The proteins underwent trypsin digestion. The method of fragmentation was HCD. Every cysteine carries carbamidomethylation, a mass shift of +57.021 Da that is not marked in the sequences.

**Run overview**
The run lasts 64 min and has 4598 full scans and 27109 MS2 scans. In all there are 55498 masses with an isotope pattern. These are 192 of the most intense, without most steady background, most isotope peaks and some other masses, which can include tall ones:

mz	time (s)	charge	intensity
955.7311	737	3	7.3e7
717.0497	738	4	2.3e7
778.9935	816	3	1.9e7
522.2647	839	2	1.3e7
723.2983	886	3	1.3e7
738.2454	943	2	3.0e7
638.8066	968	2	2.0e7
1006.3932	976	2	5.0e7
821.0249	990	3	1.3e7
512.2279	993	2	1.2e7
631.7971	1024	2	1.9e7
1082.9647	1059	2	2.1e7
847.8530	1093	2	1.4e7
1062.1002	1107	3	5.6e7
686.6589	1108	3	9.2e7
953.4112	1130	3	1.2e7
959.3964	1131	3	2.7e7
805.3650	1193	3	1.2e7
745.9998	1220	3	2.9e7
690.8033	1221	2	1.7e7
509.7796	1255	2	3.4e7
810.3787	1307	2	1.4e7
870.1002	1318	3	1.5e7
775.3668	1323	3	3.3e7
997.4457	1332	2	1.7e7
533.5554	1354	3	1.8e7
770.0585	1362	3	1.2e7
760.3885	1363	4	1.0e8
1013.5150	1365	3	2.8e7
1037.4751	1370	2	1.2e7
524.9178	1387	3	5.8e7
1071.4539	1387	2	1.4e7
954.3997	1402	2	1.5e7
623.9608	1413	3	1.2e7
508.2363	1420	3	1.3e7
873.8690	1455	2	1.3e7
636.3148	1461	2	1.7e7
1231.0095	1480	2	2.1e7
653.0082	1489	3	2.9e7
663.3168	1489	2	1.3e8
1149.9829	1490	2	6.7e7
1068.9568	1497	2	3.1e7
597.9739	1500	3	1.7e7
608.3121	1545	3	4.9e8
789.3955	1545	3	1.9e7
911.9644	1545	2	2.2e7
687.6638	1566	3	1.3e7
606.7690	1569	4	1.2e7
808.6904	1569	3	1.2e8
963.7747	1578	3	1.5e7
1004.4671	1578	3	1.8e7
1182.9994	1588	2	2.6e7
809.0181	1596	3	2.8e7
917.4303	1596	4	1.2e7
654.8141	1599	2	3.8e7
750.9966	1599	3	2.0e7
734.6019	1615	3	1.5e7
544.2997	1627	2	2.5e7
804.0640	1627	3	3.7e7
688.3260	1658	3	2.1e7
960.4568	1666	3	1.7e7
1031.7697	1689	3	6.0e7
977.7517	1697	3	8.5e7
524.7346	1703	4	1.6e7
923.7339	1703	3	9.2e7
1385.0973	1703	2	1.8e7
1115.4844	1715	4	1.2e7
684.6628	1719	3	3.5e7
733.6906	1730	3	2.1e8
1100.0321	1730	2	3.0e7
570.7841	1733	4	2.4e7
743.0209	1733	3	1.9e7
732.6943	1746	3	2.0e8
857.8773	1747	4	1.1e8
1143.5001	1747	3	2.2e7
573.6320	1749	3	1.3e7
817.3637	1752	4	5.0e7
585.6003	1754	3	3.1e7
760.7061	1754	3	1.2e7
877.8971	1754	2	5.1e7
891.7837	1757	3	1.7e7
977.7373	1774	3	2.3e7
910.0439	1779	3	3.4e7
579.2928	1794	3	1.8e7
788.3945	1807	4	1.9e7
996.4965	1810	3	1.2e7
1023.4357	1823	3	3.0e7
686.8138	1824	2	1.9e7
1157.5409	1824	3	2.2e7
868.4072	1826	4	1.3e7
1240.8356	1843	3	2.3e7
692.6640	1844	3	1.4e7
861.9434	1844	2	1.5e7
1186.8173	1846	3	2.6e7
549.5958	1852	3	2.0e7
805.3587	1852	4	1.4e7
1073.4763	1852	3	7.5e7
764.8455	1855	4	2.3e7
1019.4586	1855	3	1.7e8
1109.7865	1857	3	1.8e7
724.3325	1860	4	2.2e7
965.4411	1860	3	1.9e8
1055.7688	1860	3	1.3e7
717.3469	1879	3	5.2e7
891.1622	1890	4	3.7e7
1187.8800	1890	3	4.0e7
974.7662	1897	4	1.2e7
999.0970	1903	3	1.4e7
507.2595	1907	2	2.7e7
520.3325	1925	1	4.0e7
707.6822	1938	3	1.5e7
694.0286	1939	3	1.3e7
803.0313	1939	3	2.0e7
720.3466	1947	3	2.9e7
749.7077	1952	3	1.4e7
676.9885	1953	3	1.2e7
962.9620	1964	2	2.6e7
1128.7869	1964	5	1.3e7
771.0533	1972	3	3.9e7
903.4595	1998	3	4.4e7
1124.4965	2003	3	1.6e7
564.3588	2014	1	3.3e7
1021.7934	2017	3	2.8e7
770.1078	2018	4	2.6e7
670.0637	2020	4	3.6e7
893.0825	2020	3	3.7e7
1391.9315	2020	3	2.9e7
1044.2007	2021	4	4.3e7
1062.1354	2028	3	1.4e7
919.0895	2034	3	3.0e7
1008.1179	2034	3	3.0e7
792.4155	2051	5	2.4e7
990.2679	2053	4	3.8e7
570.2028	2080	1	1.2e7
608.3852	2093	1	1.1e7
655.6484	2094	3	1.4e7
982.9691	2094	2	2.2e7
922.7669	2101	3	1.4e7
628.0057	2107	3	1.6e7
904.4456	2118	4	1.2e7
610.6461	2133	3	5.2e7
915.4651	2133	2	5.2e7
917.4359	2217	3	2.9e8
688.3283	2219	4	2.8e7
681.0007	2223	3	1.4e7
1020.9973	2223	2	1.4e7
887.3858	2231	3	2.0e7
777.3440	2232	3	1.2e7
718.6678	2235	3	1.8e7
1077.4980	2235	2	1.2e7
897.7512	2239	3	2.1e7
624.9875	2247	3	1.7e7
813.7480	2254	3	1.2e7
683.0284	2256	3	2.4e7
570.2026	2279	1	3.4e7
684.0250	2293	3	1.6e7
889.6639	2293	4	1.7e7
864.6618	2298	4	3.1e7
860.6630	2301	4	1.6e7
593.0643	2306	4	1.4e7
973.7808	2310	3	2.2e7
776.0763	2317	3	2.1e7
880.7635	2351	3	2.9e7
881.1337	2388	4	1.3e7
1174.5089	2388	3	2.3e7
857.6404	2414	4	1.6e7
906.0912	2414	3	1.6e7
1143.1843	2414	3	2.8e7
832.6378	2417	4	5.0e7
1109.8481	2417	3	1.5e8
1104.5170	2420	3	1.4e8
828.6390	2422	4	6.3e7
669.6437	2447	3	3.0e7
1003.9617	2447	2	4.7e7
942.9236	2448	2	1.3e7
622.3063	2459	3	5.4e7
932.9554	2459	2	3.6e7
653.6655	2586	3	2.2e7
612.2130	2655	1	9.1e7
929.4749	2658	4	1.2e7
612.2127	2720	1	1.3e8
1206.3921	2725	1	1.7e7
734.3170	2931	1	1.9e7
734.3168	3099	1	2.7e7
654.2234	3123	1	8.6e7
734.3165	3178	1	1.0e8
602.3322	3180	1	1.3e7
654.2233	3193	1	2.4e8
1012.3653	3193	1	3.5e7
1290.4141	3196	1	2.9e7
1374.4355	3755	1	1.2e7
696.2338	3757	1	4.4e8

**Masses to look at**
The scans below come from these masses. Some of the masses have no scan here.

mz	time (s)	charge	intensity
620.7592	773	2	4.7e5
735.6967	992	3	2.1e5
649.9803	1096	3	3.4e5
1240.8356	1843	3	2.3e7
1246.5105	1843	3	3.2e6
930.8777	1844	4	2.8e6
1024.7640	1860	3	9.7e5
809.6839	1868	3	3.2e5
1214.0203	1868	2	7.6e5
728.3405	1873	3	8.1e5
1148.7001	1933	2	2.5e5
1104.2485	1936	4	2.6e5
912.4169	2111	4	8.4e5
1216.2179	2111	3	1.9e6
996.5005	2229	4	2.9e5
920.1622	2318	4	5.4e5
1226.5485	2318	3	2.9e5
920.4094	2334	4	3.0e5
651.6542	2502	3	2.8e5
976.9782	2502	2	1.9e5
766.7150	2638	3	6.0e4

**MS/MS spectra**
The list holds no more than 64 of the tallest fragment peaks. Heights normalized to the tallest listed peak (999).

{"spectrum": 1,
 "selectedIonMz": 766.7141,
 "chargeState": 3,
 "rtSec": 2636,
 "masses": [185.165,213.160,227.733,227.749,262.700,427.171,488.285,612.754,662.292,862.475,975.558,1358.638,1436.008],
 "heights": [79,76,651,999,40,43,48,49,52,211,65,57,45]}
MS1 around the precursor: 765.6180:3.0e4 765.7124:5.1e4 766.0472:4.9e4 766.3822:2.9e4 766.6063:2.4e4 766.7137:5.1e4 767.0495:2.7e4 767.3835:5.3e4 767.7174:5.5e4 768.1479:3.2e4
Annotated peaks:
862.475 y9
975.558 y10 +I
488.285 y10++
213.160 b2 +IV
185.165 a2
Top hit: IVDDCGGAFTMGVIGGGVFQAVK (confidence 0.60); another sequence or form (confidence 0.40)

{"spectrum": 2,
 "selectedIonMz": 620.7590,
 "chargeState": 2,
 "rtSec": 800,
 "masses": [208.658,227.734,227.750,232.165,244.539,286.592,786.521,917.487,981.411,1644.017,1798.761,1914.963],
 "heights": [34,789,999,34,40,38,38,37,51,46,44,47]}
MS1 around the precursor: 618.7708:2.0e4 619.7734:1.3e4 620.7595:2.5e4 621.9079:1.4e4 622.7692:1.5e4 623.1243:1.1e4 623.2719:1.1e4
Annotated peaks:
981.411 y10
Top hit: MQDGSADSSQSK (confidence 0.60); another sequence or form (confidence 0.40)

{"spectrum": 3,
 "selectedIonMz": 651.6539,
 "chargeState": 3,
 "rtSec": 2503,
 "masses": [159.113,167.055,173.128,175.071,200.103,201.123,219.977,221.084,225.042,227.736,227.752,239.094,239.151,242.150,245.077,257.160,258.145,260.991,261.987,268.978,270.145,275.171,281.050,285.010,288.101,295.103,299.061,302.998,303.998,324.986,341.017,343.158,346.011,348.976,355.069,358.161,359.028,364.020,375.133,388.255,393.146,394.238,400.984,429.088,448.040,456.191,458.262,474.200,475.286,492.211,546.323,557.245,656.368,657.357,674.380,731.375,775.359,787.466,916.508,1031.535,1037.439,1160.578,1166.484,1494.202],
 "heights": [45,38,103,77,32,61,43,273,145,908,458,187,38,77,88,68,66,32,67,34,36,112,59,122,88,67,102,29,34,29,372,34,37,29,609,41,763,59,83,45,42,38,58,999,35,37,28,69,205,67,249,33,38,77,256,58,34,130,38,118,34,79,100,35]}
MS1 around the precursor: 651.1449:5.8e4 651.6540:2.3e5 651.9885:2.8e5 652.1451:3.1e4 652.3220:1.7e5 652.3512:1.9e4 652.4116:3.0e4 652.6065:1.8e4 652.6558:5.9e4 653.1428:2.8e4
Annotated peaks:
275.171 y2 +QK
388.255 y3 +I
475.286 y4 +S
546.323 y5 +A
674.380 y6 +Q
787.466 y7 +L
394.238 y7++
916.508 y8 +E
1031.535 y9 +D
1160.578 y10 +E
731.375 y13++ +TSL
175.071 b2 +SS
393.146 b4 +MS
492.211 b5 +V
1037.439 b10
1166.484 b11 +E
257.160 y2-H2O
258.145 y2-NH3
458.262 y4-NH3
656.368 y6-H2O
657.357 y6-NH3
288.101 b3-H2O
375.133 b4-H2O
474.200 b5-H2O
775.359 b8-H2O
358.161 int. LED
Top hit: SSMSVTSLEDELQASIQK (confidence 0.99)

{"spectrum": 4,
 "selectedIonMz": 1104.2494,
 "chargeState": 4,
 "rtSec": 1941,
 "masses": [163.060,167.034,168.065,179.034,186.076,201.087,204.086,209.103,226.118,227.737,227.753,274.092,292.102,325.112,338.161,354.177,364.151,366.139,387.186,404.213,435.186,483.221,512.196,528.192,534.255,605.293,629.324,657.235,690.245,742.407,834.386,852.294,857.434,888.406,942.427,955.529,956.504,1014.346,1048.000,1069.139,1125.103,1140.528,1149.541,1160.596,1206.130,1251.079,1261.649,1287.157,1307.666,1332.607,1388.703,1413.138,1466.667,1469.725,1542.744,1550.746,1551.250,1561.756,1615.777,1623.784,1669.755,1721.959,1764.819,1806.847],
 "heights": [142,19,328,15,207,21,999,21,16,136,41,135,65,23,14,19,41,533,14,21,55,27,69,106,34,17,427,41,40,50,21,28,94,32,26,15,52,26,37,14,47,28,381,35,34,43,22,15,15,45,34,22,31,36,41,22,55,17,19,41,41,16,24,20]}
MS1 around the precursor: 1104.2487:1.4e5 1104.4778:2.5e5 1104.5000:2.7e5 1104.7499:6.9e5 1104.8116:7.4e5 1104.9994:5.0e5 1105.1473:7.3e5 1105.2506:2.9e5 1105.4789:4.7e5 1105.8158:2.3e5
Annotated peaks: none made
Top hit: unknown

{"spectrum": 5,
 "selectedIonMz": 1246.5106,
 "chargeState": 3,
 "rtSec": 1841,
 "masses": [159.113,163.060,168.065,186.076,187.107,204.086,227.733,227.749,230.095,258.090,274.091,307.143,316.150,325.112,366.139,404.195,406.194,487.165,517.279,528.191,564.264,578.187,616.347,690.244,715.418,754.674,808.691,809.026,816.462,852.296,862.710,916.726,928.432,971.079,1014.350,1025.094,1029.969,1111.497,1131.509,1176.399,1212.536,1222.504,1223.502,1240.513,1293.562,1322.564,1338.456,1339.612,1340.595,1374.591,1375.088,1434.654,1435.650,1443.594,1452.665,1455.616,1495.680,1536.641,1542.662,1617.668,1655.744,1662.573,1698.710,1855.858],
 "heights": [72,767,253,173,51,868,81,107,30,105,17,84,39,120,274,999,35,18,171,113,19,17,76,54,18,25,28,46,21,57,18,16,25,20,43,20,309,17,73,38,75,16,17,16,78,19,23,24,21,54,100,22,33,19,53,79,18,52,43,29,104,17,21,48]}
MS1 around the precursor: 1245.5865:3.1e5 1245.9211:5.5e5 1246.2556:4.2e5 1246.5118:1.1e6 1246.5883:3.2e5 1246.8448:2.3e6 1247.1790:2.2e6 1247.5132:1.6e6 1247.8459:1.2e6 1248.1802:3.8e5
Annotated peaks:
307.143 y2 +CK
404.195 y3 +P
517.279 y4 +I
616.347 y5 +V
715.418 y6 +V
816.462 y7 +T
187.107 b2 +SV
316.150 b3 +E
564.264 b5 +FT
1240.513 b11
1452.665 b13 +VI
1222.504 b11-H2O
1322.564 b12-NH3
1434.654 b13-H2O
1435.650 b13-NH3
159.113 a2
168.065 HexNAc-2H2O
186.076 HexNAc-H2O
204.086 HexNAc
274.091 NeuAc-H2O
366.139 HexHexNAc
528.191 Hex2HexNAc
754.674 Y2+++
808.691 Y3+++
862.710 Y4+++
916.726 Y5+++
928.432 Y0++
1029.969 Y1++
1131.509 Y2++
1212.536 Y3++
1293.562 Y4++
1374.591 Y5++
1855.858 Y0
230.095 int. PC-CO
258.090 int. PC
809.026 Y3+++ isotope
1223.502 b11-H2O isotope
1375.088 Y5++ isotope
Top hit: SVEFTSCNDTVVIPCK plus an N-glycan near 1882 Da; its composition is open (confidence 0.90)

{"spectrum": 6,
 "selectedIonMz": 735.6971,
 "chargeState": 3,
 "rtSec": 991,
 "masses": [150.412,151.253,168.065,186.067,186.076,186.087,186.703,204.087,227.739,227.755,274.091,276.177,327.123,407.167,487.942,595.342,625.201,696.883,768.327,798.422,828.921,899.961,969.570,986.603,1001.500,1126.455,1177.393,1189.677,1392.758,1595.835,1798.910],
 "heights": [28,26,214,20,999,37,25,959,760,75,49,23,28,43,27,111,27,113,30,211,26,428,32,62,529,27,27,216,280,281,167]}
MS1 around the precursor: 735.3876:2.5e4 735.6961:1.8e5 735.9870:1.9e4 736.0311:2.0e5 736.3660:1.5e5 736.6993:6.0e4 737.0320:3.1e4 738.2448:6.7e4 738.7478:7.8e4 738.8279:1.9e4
Annotated peaks:
1392.758 y11
696.883 y11++
1798.910 y14 +FQM
899.961 y14++
407.167 b3 +QMF
Top hit: QMFFQMQELPQLWHVSR (confidence 0.60); another sequence or form (confidence 0.40)

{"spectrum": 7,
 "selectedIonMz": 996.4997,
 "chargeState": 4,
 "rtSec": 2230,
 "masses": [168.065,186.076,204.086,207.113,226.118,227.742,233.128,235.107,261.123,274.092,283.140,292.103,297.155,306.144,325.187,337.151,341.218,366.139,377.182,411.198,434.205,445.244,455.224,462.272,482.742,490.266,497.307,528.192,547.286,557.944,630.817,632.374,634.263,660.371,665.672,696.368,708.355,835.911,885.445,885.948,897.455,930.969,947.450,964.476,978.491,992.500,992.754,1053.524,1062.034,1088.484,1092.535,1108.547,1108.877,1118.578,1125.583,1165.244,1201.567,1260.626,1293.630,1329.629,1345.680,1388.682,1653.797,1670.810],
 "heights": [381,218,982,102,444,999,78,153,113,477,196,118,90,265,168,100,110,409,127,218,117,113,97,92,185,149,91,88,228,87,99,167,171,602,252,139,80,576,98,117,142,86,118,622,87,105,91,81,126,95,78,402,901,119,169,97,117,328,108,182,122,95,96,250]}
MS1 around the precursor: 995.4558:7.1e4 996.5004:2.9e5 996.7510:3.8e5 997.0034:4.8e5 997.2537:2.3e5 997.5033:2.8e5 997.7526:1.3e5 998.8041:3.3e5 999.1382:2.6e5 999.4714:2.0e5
Annotated peaks:
964.476 y8
482.742 y8++
1092.535 y9 +Q
1260.626 y11 +PA
630.817 y11++
1388.682 y12 +Q
1670.810 y15 +PGQ
835.911 y15++
885.445 y16++ +V
665.672 y18+++ +PQ
1062.034 y19++ +Q
708.355 y19+++
1118.578 y20++ +L
1345.680 y24++
897.455 y24+++
1108.547 y29+++
1165.244 y31+++ +GL
235.107 b2 +AY
306.144 b3 +A
377.182 b4 +A
490.266 b5 +L
547.286 b6 +G
660.371 b7 +L
1293.630 b12
947.450 y8-NH3
1653.797 y15-NH3
1053.524 y19-NH3++
207.113 a2
462.272 a5
632.374 a7
226.118 int. QP
233.128 int. PY-CO
261.123 int. PY
283.140 int. PGQ
297.155 int. QPA
325.187 int. PQV
411.198 int. PGQQ
455.224 int. QPQT
634.263 int. PYMNQ
696.368 int. PQTQLQ
885.948 y16++ isotope
1108.877 y29+++ isotope
Top hit: AYAALGLPYMNQPQTQLQPQVPGQQPAQPPAHQQMR (confidence 0.90)

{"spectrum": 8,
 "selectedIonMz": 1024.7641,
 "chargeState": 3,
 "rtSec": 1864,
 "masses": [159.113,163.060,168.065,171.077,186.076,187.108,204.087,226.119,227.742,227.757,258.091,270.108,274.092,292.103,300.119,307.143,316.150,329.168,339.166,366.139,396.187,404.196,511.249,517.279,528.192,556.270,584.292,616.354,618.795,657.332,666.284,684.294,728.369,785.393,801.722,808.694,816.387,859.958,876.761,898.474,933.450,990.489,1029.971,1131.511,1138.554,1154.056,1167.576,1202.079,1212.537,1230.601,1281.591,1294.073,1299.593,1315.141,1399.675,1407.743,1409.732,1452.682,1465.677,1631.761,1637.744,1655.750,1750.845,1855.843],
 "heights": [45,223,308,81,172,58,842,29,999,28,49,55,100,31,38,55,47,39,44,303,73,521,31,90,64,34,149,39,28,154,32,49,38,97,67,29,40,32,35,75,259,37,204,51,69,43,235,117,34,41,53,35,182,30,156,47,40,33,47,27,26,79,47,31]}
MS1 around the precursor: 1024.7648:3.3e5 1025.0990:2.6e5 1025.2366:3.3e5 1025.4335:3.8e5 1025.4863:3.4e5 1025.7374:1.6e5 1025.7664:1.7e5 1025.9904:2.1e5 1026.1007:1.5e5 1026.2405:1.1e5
Annotated peaks:
307.143 y2 +CK
404.196 y3 +P
517.279 y4 +I
616.354 y5 +V
187.108 b2 +SV
316.150 b3 +E
1452.682 b13
159.113 a2
168.065 HexNAc-2H2O
186.076 HexNAc-H2O
204.087 HexNAc
366.139 HexHexNAc
528.192 Hex2HexNAc
808.694 Y3+++
1029.971 Y1++
1131.511 Y2++
1212.537 Y3++
1855.843 Y0
258.091 int. PC
Top hit: SVEFTSCNDTVVIPCK, glycosylated (about 1216 Da of glycan, composition uncertain) (confidence 0.90)

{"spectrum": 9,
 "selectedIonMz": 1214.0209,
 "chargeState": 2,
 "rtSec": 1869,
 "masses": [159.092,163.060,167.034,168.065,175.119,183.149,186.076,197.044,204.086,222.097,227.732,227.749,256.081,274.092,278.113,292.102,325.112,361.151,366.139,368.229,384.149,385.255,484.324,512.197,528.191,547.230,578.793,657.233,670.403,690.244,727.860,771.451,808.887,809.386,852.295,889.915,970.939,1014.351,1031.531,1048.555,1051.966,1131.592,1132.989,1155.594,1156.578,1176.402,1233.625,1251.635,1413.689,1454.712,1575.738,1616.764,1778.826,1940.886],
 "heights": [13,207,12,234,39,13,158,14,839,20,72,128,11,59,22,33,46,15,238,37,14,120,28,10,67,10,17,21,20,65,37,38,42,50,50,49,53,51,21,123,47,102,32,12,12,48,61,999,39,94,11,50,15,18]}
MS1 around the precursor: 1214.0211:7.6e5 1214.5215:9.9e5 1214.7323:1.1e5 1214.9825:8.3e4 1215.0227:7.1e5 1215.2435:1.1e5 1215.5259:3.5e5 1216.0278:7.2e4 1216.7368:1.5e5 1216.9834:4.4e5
Annotated peaks:
175.119 y1 +R
385.255 y3 +PI
484.324 y4 +V
670.403 y5 +W
771.451 y6 +T
278.113 b2 +NY
368.229 y3-NH3
361.151 b3-H2O
547.230 b4-H2O
168.065 HexNAc-2H2O
186.076 HexNAc-H2O
204.086 HexNAc
366.139 HexHexNAc
528.191 Hex2HexNAc
727.860 Y2++
808.887 Y3++
889.915 Y4++
970.939 Y5++
1048.555 Y0
1251.635 Y1
1454.712 Y2
1616.764 Y3
1778.826 Y4
1940.886 Y5
159.092 imm W
809.386 Y3++ isotope
Top hit: NYTWVPIR plus an N-glycan near 1378 Da; its composition is open (confidence 0.90)

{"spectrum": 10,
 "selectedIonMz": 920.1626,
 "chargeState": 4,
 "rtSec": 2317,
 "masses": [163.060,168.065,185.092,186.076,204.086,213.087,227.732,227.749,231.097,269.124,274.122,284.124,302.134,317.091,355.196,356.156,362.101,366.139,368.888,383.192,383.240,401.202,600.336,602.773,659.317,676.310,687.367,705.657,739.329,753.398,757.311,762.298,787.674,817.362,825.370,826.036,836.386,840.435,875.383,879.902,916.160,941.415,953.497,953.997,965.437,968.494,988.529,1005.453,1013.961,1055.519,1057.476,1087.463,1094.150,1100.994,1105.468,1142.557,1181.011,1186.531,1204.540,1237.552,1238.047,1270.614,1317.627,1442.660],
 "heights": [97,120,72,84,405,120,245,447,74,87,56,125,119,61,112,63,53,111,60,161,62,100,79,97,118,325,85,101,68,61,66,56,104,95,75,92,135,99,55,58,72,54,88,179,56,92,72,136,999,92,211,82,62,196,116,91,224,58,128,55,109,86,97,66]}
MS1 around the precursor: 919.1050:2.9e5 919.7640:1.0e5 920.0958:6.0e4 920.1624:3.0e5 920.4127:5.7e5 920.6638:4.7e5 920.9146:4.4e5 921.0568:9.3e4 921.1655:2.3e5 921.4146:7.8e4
Annotated peaks:
383.240 y3 +HVK
753.398 y7
840.435 y8 +S
968.494 y10 +GA
1055.519 y11 +S
1142.557 y12 +S
1270.614 y14 +GA
1442.660 y16 +GD
836.386 y19++ +GAT
879.902 y20++ +S
965.437 y22++ +GN
1013.961 y23++ +P
676.310 y23+++
1057.476 y24++ +S
1100.994 y25++ +S
1181.011 y26++ +C
787.674 y26+++
1237.552 y27++ +L
825.370 y27+++
231.097 b2 +ET
302.134 b3 +A
401.202 b4 +V
762.298 b7 +MDD
875.383 b8 +L
1105.468 b10 +TE
1204.540 b11 +V
1317.627 b12 +L
1005.453 y23-NH3++
213.087 b2-H2O
284.124 b3-H2O
383.192 b4-H2O
1087.463 b10-H2O
1186.531 b11-H2O
185.092 int. SP
269.124 int. PGN
274.122 int. LC
356.156 int. SPGN
362.101 int. MDD
1238.047 y27++ isotope
Top hit: ETAVMDDLTEVLCSSPGNSGATGDGASSGASGAQNHVK (confidence 0.99)

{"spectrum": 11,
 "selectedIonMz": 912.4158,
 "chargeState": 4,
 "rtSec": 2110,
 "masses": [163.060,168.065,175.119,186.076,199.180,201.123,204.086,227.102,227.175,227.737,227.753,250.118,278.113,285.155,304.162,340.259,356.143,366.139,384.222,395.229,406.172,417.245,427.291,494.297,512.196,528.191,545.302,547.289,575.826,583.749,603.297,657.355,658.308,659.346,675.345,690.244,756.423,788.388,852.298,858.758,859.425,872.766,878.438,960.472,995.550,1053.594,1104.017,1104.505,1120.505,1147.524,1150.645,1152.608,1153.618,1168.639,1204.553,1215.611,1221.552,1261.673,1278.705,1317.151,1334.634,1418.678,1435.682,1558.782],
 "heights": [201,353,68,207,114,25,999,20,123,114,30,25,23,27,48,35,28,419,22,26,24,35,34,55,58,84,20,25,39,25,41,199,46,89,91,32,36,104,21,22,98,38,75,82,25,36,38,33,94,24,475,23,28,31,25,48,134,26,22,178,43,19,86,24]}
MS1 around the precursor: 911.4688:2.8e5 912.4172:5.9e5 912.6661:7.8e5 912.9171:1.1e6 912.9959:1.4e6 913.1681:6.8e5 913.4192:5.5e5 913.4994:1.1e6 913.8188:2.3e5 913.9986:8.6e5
Annotated peaks:
175.119 y1 +R
304.162 y2 +E
417.245 y3 +L
545.302 y4 +Q
659.346 y5 +N
788.388 y6 +E
859.425 y7 +A
960.472 y8 +T
1120.505 y9 +C
1221.552 y10 +T
1334.634 y11 +L
1435.682 y12 +T
227.175 b2 +II
340.259 b3 +I
427.291 b4 +S
199.180 a2
168.065 HexNAc-2H2O
186.076 HexNAc-H2O
204.086 HexNAc
366.139 HexHexNAc
528.191 Hex2HexNAc
878.438 Y1+++
1215.611 Y0++
1317.151 Y1++
201.123 int. IS
227.102 int. PE
356.143 int. PEE
Top hit: IIISPEENVTLTCTAENQLER carrying about 1216 Da of N-glycan of unsettled composition (confidence 0.90)

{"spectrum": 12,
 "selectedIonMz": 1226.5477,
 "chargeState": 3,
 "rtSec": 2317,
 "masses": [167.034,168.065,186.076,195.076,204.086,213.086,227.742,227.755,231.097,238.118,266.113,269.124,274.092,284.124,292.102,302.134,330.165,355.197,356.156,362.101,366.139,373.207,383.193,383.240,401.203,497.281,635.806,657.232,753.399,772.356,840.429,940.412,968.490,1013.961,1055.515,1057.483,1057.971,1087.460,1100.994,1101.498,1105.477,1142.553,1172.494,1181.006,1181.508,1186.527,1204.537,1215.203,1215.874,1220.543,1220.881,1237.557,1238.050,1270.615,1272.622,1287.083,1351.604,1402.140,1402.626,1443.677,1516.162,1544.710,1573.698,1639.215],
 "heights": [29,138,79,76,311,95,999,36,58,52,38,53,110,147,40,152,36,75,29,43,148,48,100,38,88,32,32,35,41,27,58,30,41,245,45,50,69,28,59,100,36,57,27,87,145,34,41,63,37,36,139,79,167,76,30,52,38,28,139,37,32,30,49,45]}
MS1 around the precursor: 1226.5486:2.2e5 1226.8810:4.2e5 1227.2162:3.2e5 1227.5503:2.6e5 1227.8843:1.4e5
The same neutral mass as scan 10, at another charge and at about the same time. Recurring here: that scan's y11, y12, y14, y23++, y24++, y25++, y26++ and y27++.
Annotated peaks:
383.240 y3 +HVK
497.281 y4 +N
753.399 y7 +GAQ
840.429 y8 +S
968.490 y10 +GA
1055.515 y11 +S
1142.553 y12 +S
1270.615 y14 +GA
635.806 y14++
772.356 y17++ +TGD
1013.961 y23++
1057.483 y24++ +S
1100.994 y25++ +S
1181.006 y26++ +C
1237.557 y27++ +L
1287.083 y28++ +V
1351.604 y29++ +E
1402.140 y30++ +T
1573.698 y33++ +DDL
1639.215 y34++ +M
231.097 b2 +ET
302.134 b3 +A
401.203 b4 +V
1105.477 b10
1204.537 b11 +V
1172.494 y26-NH3++
213.086 b2-H2O
284.124 b3-H2O
383.193 b4-H2O
1087.460 b10-H2O
1186.527 b11-H2O
373.207 a4
1220.543 parent-H2O+++
1220.881 parent-NH3+++
269.124 int. PGN
330.165 int. DLT
356.156 int. SPGN
362.101 int. MDD
1101.498 y25++ isotope
1181.508 y26++ isotope
1238.050 y27++ isotope
Top hit: ETAVMDDLTEVLCSSPGNSGATGDGASSGASGAQNHVK (confidence 0.99)

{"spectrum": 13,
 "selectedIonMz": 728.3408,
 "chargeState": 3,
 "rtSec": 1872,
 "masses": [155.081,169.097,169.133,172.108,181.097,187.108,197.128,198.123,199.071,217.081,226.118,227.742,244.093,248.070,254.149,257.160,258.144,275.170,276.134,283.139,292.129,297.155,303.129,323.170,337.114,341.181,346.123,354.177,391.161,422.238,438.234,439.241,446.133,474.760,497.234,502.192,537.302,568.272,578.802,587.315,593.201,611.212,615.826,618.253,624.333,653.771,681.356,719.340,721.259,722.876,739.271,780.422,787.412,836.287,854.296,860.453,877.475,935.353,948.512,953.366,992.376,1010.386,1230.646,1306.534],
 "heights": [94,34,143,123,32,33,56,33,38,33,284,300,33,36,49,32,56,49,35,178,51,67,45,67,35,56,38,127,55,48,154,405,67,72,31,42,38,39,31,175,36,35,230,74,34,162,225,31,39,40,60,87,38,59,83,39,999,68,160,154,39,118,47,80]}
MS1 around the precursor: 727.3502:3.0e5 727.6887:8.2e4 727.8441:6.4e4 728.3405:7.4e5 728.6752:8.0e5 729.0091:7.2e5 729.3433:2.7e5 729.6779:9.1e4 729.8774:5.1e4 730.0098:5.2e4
Annotated peaks:
275.170 y2 +QK
438.234 y3 +Y
537.302 y4 +V
624.333 y5 +S
681.356 y6 +G
341.181 y6++
780.422 y7 +V
877.475 y8 +P
439.241 y8++
948.512 y9 +A
474.760 y9++
587.315 y11++ +PQ
1230.646 y12 +G
615.826 y12++
722.876 y14++ +DV
217.081 b2 +ES
611.212 b5 +SCF
739.271 b6 +Q
854.296 b7 +D
953.366 b8 +V
1010.386 b9 +G
1306.534 b12 +PQA
257.160 y2-H2O
258.144 y2-NH3
578.802 y11-NH3++
199.071 b2-H2O
446.133 b4-H2O
593.201 b5-H2O
721.259 b6-H2O
836.287 b7-H2O
935.353 b8-H2O
992.376 b9-H2O
155.081 int. GP
169.097 int. AP
169.133 int. PV-CO
187.108 int. SV
197.128 int. PV
198.123 int. PQ-CO
226.118 int. PQ
244.093 int. QD
248.070 int. SC
254.149 int. VGP
276.134 int. FQ
283.139 int. GPQ
292.129 int. YQ
297.155 int. PQA
354.177 int. GPQA
391.161 int. FQD
Top hit: ESSCFQDVGPQAPVGSVYQK (confidence 0.99)

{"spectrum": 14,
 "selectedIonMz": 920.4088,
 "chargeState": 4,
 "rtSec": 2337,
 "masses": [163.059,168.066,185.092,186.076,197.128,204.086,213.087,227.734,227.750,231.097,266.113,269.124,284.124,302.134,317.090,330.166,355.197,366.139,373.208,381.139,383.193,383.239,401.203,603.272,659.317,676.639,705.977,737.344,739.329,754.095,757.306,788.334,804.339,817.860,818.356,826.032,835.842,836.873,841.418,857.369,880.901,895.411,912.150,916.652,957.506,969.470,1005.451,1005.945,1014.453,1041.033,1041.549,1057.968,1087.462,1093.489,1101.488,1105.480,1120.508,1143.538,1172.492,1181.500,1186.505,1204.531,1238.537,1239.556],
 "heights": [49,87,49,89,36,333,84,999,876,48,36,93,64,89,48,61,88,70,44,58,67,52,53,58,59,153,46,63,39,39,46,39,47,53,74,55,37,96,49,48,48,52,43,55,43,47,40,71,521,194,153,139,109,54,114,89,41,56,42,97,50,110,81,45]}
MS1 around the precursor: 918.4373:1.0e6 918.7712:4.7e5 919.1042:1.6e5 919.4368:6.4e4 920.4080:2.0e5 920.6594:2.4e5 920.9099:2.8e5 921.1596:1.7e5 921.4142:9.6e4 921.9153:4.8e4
Against scan 10, the neutral mass is about 0.98 Da heavier. Recurring here: scan 10's b2, b3, b4, b10, b11 and y3. Moved by the same mass, divided by the ion's charge: scan 10's y8 to 841.418, y10 to 969.470, y12 to 1143.538, y19++ to 836.873, y23++ to 1014.453.
Annotated peaks:
383.239 y3 +HVK
841.418 y8
969.470 y10 +GA
1143.538 y12 +SS
836.873 y19++
1014.453 y23++
676.639 y23+++
1057.968 y24++ +S
1101.488 y25++ +S
1181.500 y26++ +C
1093.489 y34+++
231.097 b2 +ET
302.134 b3 +A
401.203 b4 +V
1105.480 b10
1204.531 b11 +V
737.344 y7-NH3
895.411 y9-NH3
1005.451 y23-H2O++
1005.945 y23-NH3++
1172.492 y26-H2O++
213.087 b2-H2O
284.124 b3-H2O
383.193 b4-H2O
857.369 b8-H2O
1087.462 b10-H2O
373.208 a4
269.124 int. PGN
330.166 int. DLT
Top hit: ETAVMDDLTEVLCSSPGNSGATGDGASSGASGAQN[Deamidated]HVK (confidence 0.80); ETAVMDDLTEVLCSSPGNSGATGDGASSGASGAQ[Deamidated]NHVK (confidence 0.05)

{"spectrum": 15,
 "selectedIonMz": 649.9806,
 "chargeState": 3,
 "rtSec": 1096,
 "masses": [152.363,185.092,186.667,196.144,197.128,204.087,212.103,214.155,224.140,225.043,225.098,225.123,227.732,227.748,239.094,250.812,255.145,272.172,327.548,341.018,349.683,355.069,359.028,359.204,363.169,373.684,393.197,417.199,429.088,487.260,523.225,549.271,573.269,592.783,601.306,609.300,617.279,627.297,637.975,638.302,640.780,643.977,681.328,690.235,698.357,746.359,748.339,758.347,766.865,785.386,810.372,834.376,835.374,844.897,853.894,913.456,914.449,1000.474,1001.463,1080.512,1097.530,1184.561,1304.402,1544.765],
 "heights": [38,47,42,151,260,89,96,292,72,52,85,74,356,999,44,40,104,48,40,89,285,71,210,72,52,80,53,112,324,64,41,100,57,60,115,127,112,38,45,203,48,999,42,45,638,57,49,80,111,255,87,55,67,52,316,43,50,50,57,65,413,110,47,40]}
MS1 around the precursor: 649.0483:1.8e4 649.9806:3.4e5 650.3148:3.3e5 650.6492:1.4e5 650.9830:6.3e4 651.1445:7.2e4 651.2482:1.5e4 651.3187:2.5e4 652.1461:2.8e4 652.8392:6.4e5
Annotated peaks:
272.172 y2 +PR
359.204 y3 +S
487.260 y4 +Q
601.306 y5 +N
698.357 y6 +P
349.683 y6++
785.386 y7 +S
393.197 y7++
913.456 y8 +Q
1000.474 y9 +S
1097.530 y10 +P
549.271 y10++
1184.561 y11 +S
592.783 y11++
766.865 y14++ +PNH
810.372 y15++ +S
853.894 y16++ +S
255.145 y2-NH3
681.328 y6-NH3
1080.512 y10-NH3
758.347 y14-NH3++
844.897 y16-H2O++
224.140 b2-H2O
225.123 b2-NH3
609.300 b6-H2O
746.359 b7-H2O
373.684 b7-H2O++
834.376 b8-NH3
417.199 b8-H2O++
573.269 b11-H2O++
617.279 b12-NH3++
214.155 a2
643.977 parent-H2O+++
185.092 int. SP
212.103 int. PN
225.098 int. HS
Top hit: QLSSPNHSPSQSPNQSPR (confidence 0.99)

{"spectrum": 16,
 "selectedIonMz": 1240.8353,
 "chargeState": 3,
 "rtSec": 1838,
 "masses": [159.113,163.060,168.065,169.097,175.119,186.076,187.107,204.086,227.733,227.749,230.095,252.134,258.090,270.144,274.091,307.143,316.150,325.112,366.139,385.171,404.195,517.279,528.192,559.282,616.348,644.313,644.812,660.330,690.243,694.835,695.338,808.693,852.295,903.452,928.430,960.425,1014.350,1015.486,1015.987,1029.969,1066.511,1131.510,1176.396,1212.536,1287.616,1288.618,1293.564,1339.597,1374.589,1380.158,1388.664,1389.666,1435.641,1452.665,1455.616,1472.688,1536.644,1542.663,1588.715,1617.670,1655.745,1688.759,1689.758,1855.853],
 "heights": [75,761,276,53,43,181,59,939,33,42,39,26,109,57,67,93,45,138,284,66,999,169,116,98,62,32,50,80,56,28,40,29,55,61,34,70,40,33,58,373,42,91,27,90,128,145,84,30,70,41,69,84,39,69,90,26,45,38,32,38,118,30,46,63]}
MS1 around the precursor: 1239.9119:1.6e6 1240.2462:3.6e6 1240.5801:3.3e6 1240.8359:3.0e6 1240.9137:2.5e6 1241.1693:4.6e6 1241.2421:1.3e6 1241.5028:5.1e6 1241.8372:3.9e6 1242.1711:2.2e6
Annotated peaks:
307.143 y2 +CK
404.195 y3 +P
517.279 y4 +I
616.348 y5 +V
187.107 b2 +SV
316.150 b3 +E
1452.665 b13
169.097 b2-H2O
1435.641 b13-NH3
159.113 a2
168.065 HexNAc-2H2O
186.076 HexNAc-H2O
204.086 HexNAc
366.139 HexHexNAc
528.192 Hex2HexNAc
808.693 Y3+++
928.430 Y0++
1029.969 Y1++
1131.510 Y2++
1212.536 Y3++
1293.564 Y4++
1374.589 Y5++
1855.853 Y0
230.095 int. PC-CO
258.090 int. PC
Top hit: SVEFTSCNDTVVIPCK, glycosylated (about 1865 Da of glycan, composition uncertain) (confidence 0.90)

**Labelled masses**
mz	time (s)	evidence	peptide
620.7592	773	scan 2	MQDGSADSSQSK (uncertain)
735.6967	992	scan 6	QMFFQMQELPQLWHVSR (uncertain)
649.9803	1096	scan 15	QLSSPNHSPSQSPNQSPR
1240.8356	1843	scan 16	SVEFTSCNDTVVIPCK, glycosylated (about 1865 Da of glycan, composition uncertain)
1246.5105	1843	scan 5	SVEFTSCNDTVVIPCK plus an N-glycan near 1882 Da; its composition is open
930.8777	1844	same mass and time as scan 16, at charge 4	SVEFTSCNDTVVIPCK plus an N-glycan near 1865 Da; its composition is open
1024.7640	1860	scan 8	SVEFTSCNDTVVIPCK carrying about 1216 Da of N-glycan of unsettled composition
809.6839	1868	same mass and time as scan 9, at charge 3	NYTWVPIR plus an N-glycan near 1378 Da; its composition is open
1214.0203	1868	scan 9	NYTWVPIR plus an N-glycan near 1378 Da; its composition is open
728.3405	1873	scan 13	ESSCFQDVGPQAPVGSVYQK
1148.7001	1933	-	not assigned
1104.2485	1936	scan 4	not assigned
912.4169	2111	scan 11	IIISPEENVTLTCTAENQLER carrying about 1216 Da of N-glycan of unsettled composition
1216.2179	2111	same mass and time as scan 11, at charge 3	IIISPEENVTLTCTAENQLER, glycosylated (about 1216 Da of glycan, composition uncertain)
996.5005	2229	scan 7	AYAALGLPYMNQPQTQLQPQVPGQQPAQPPAHQQMR
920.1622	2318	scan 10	ETAVMDDLTEVLCSSPGNSGATGDGASSGASGAQNHVK
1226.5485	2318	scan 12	ETAVMDDLTEVLCSSPGNSGATGDGASSGASGAQNHVK
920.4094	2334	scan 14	ETAVMDDLTEVLCSSPGNSGATGDGASSGASGAQN[Deamidated]HVK (site uncertain)
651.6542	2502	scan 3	SSMSVTSLEDELQASIQK
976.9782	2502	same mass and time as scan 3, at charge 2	SSMSVTSLEDELQASIQK
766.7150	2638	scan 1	IVDDCGGAFTMGVIGGGVFQAVK (uncertain)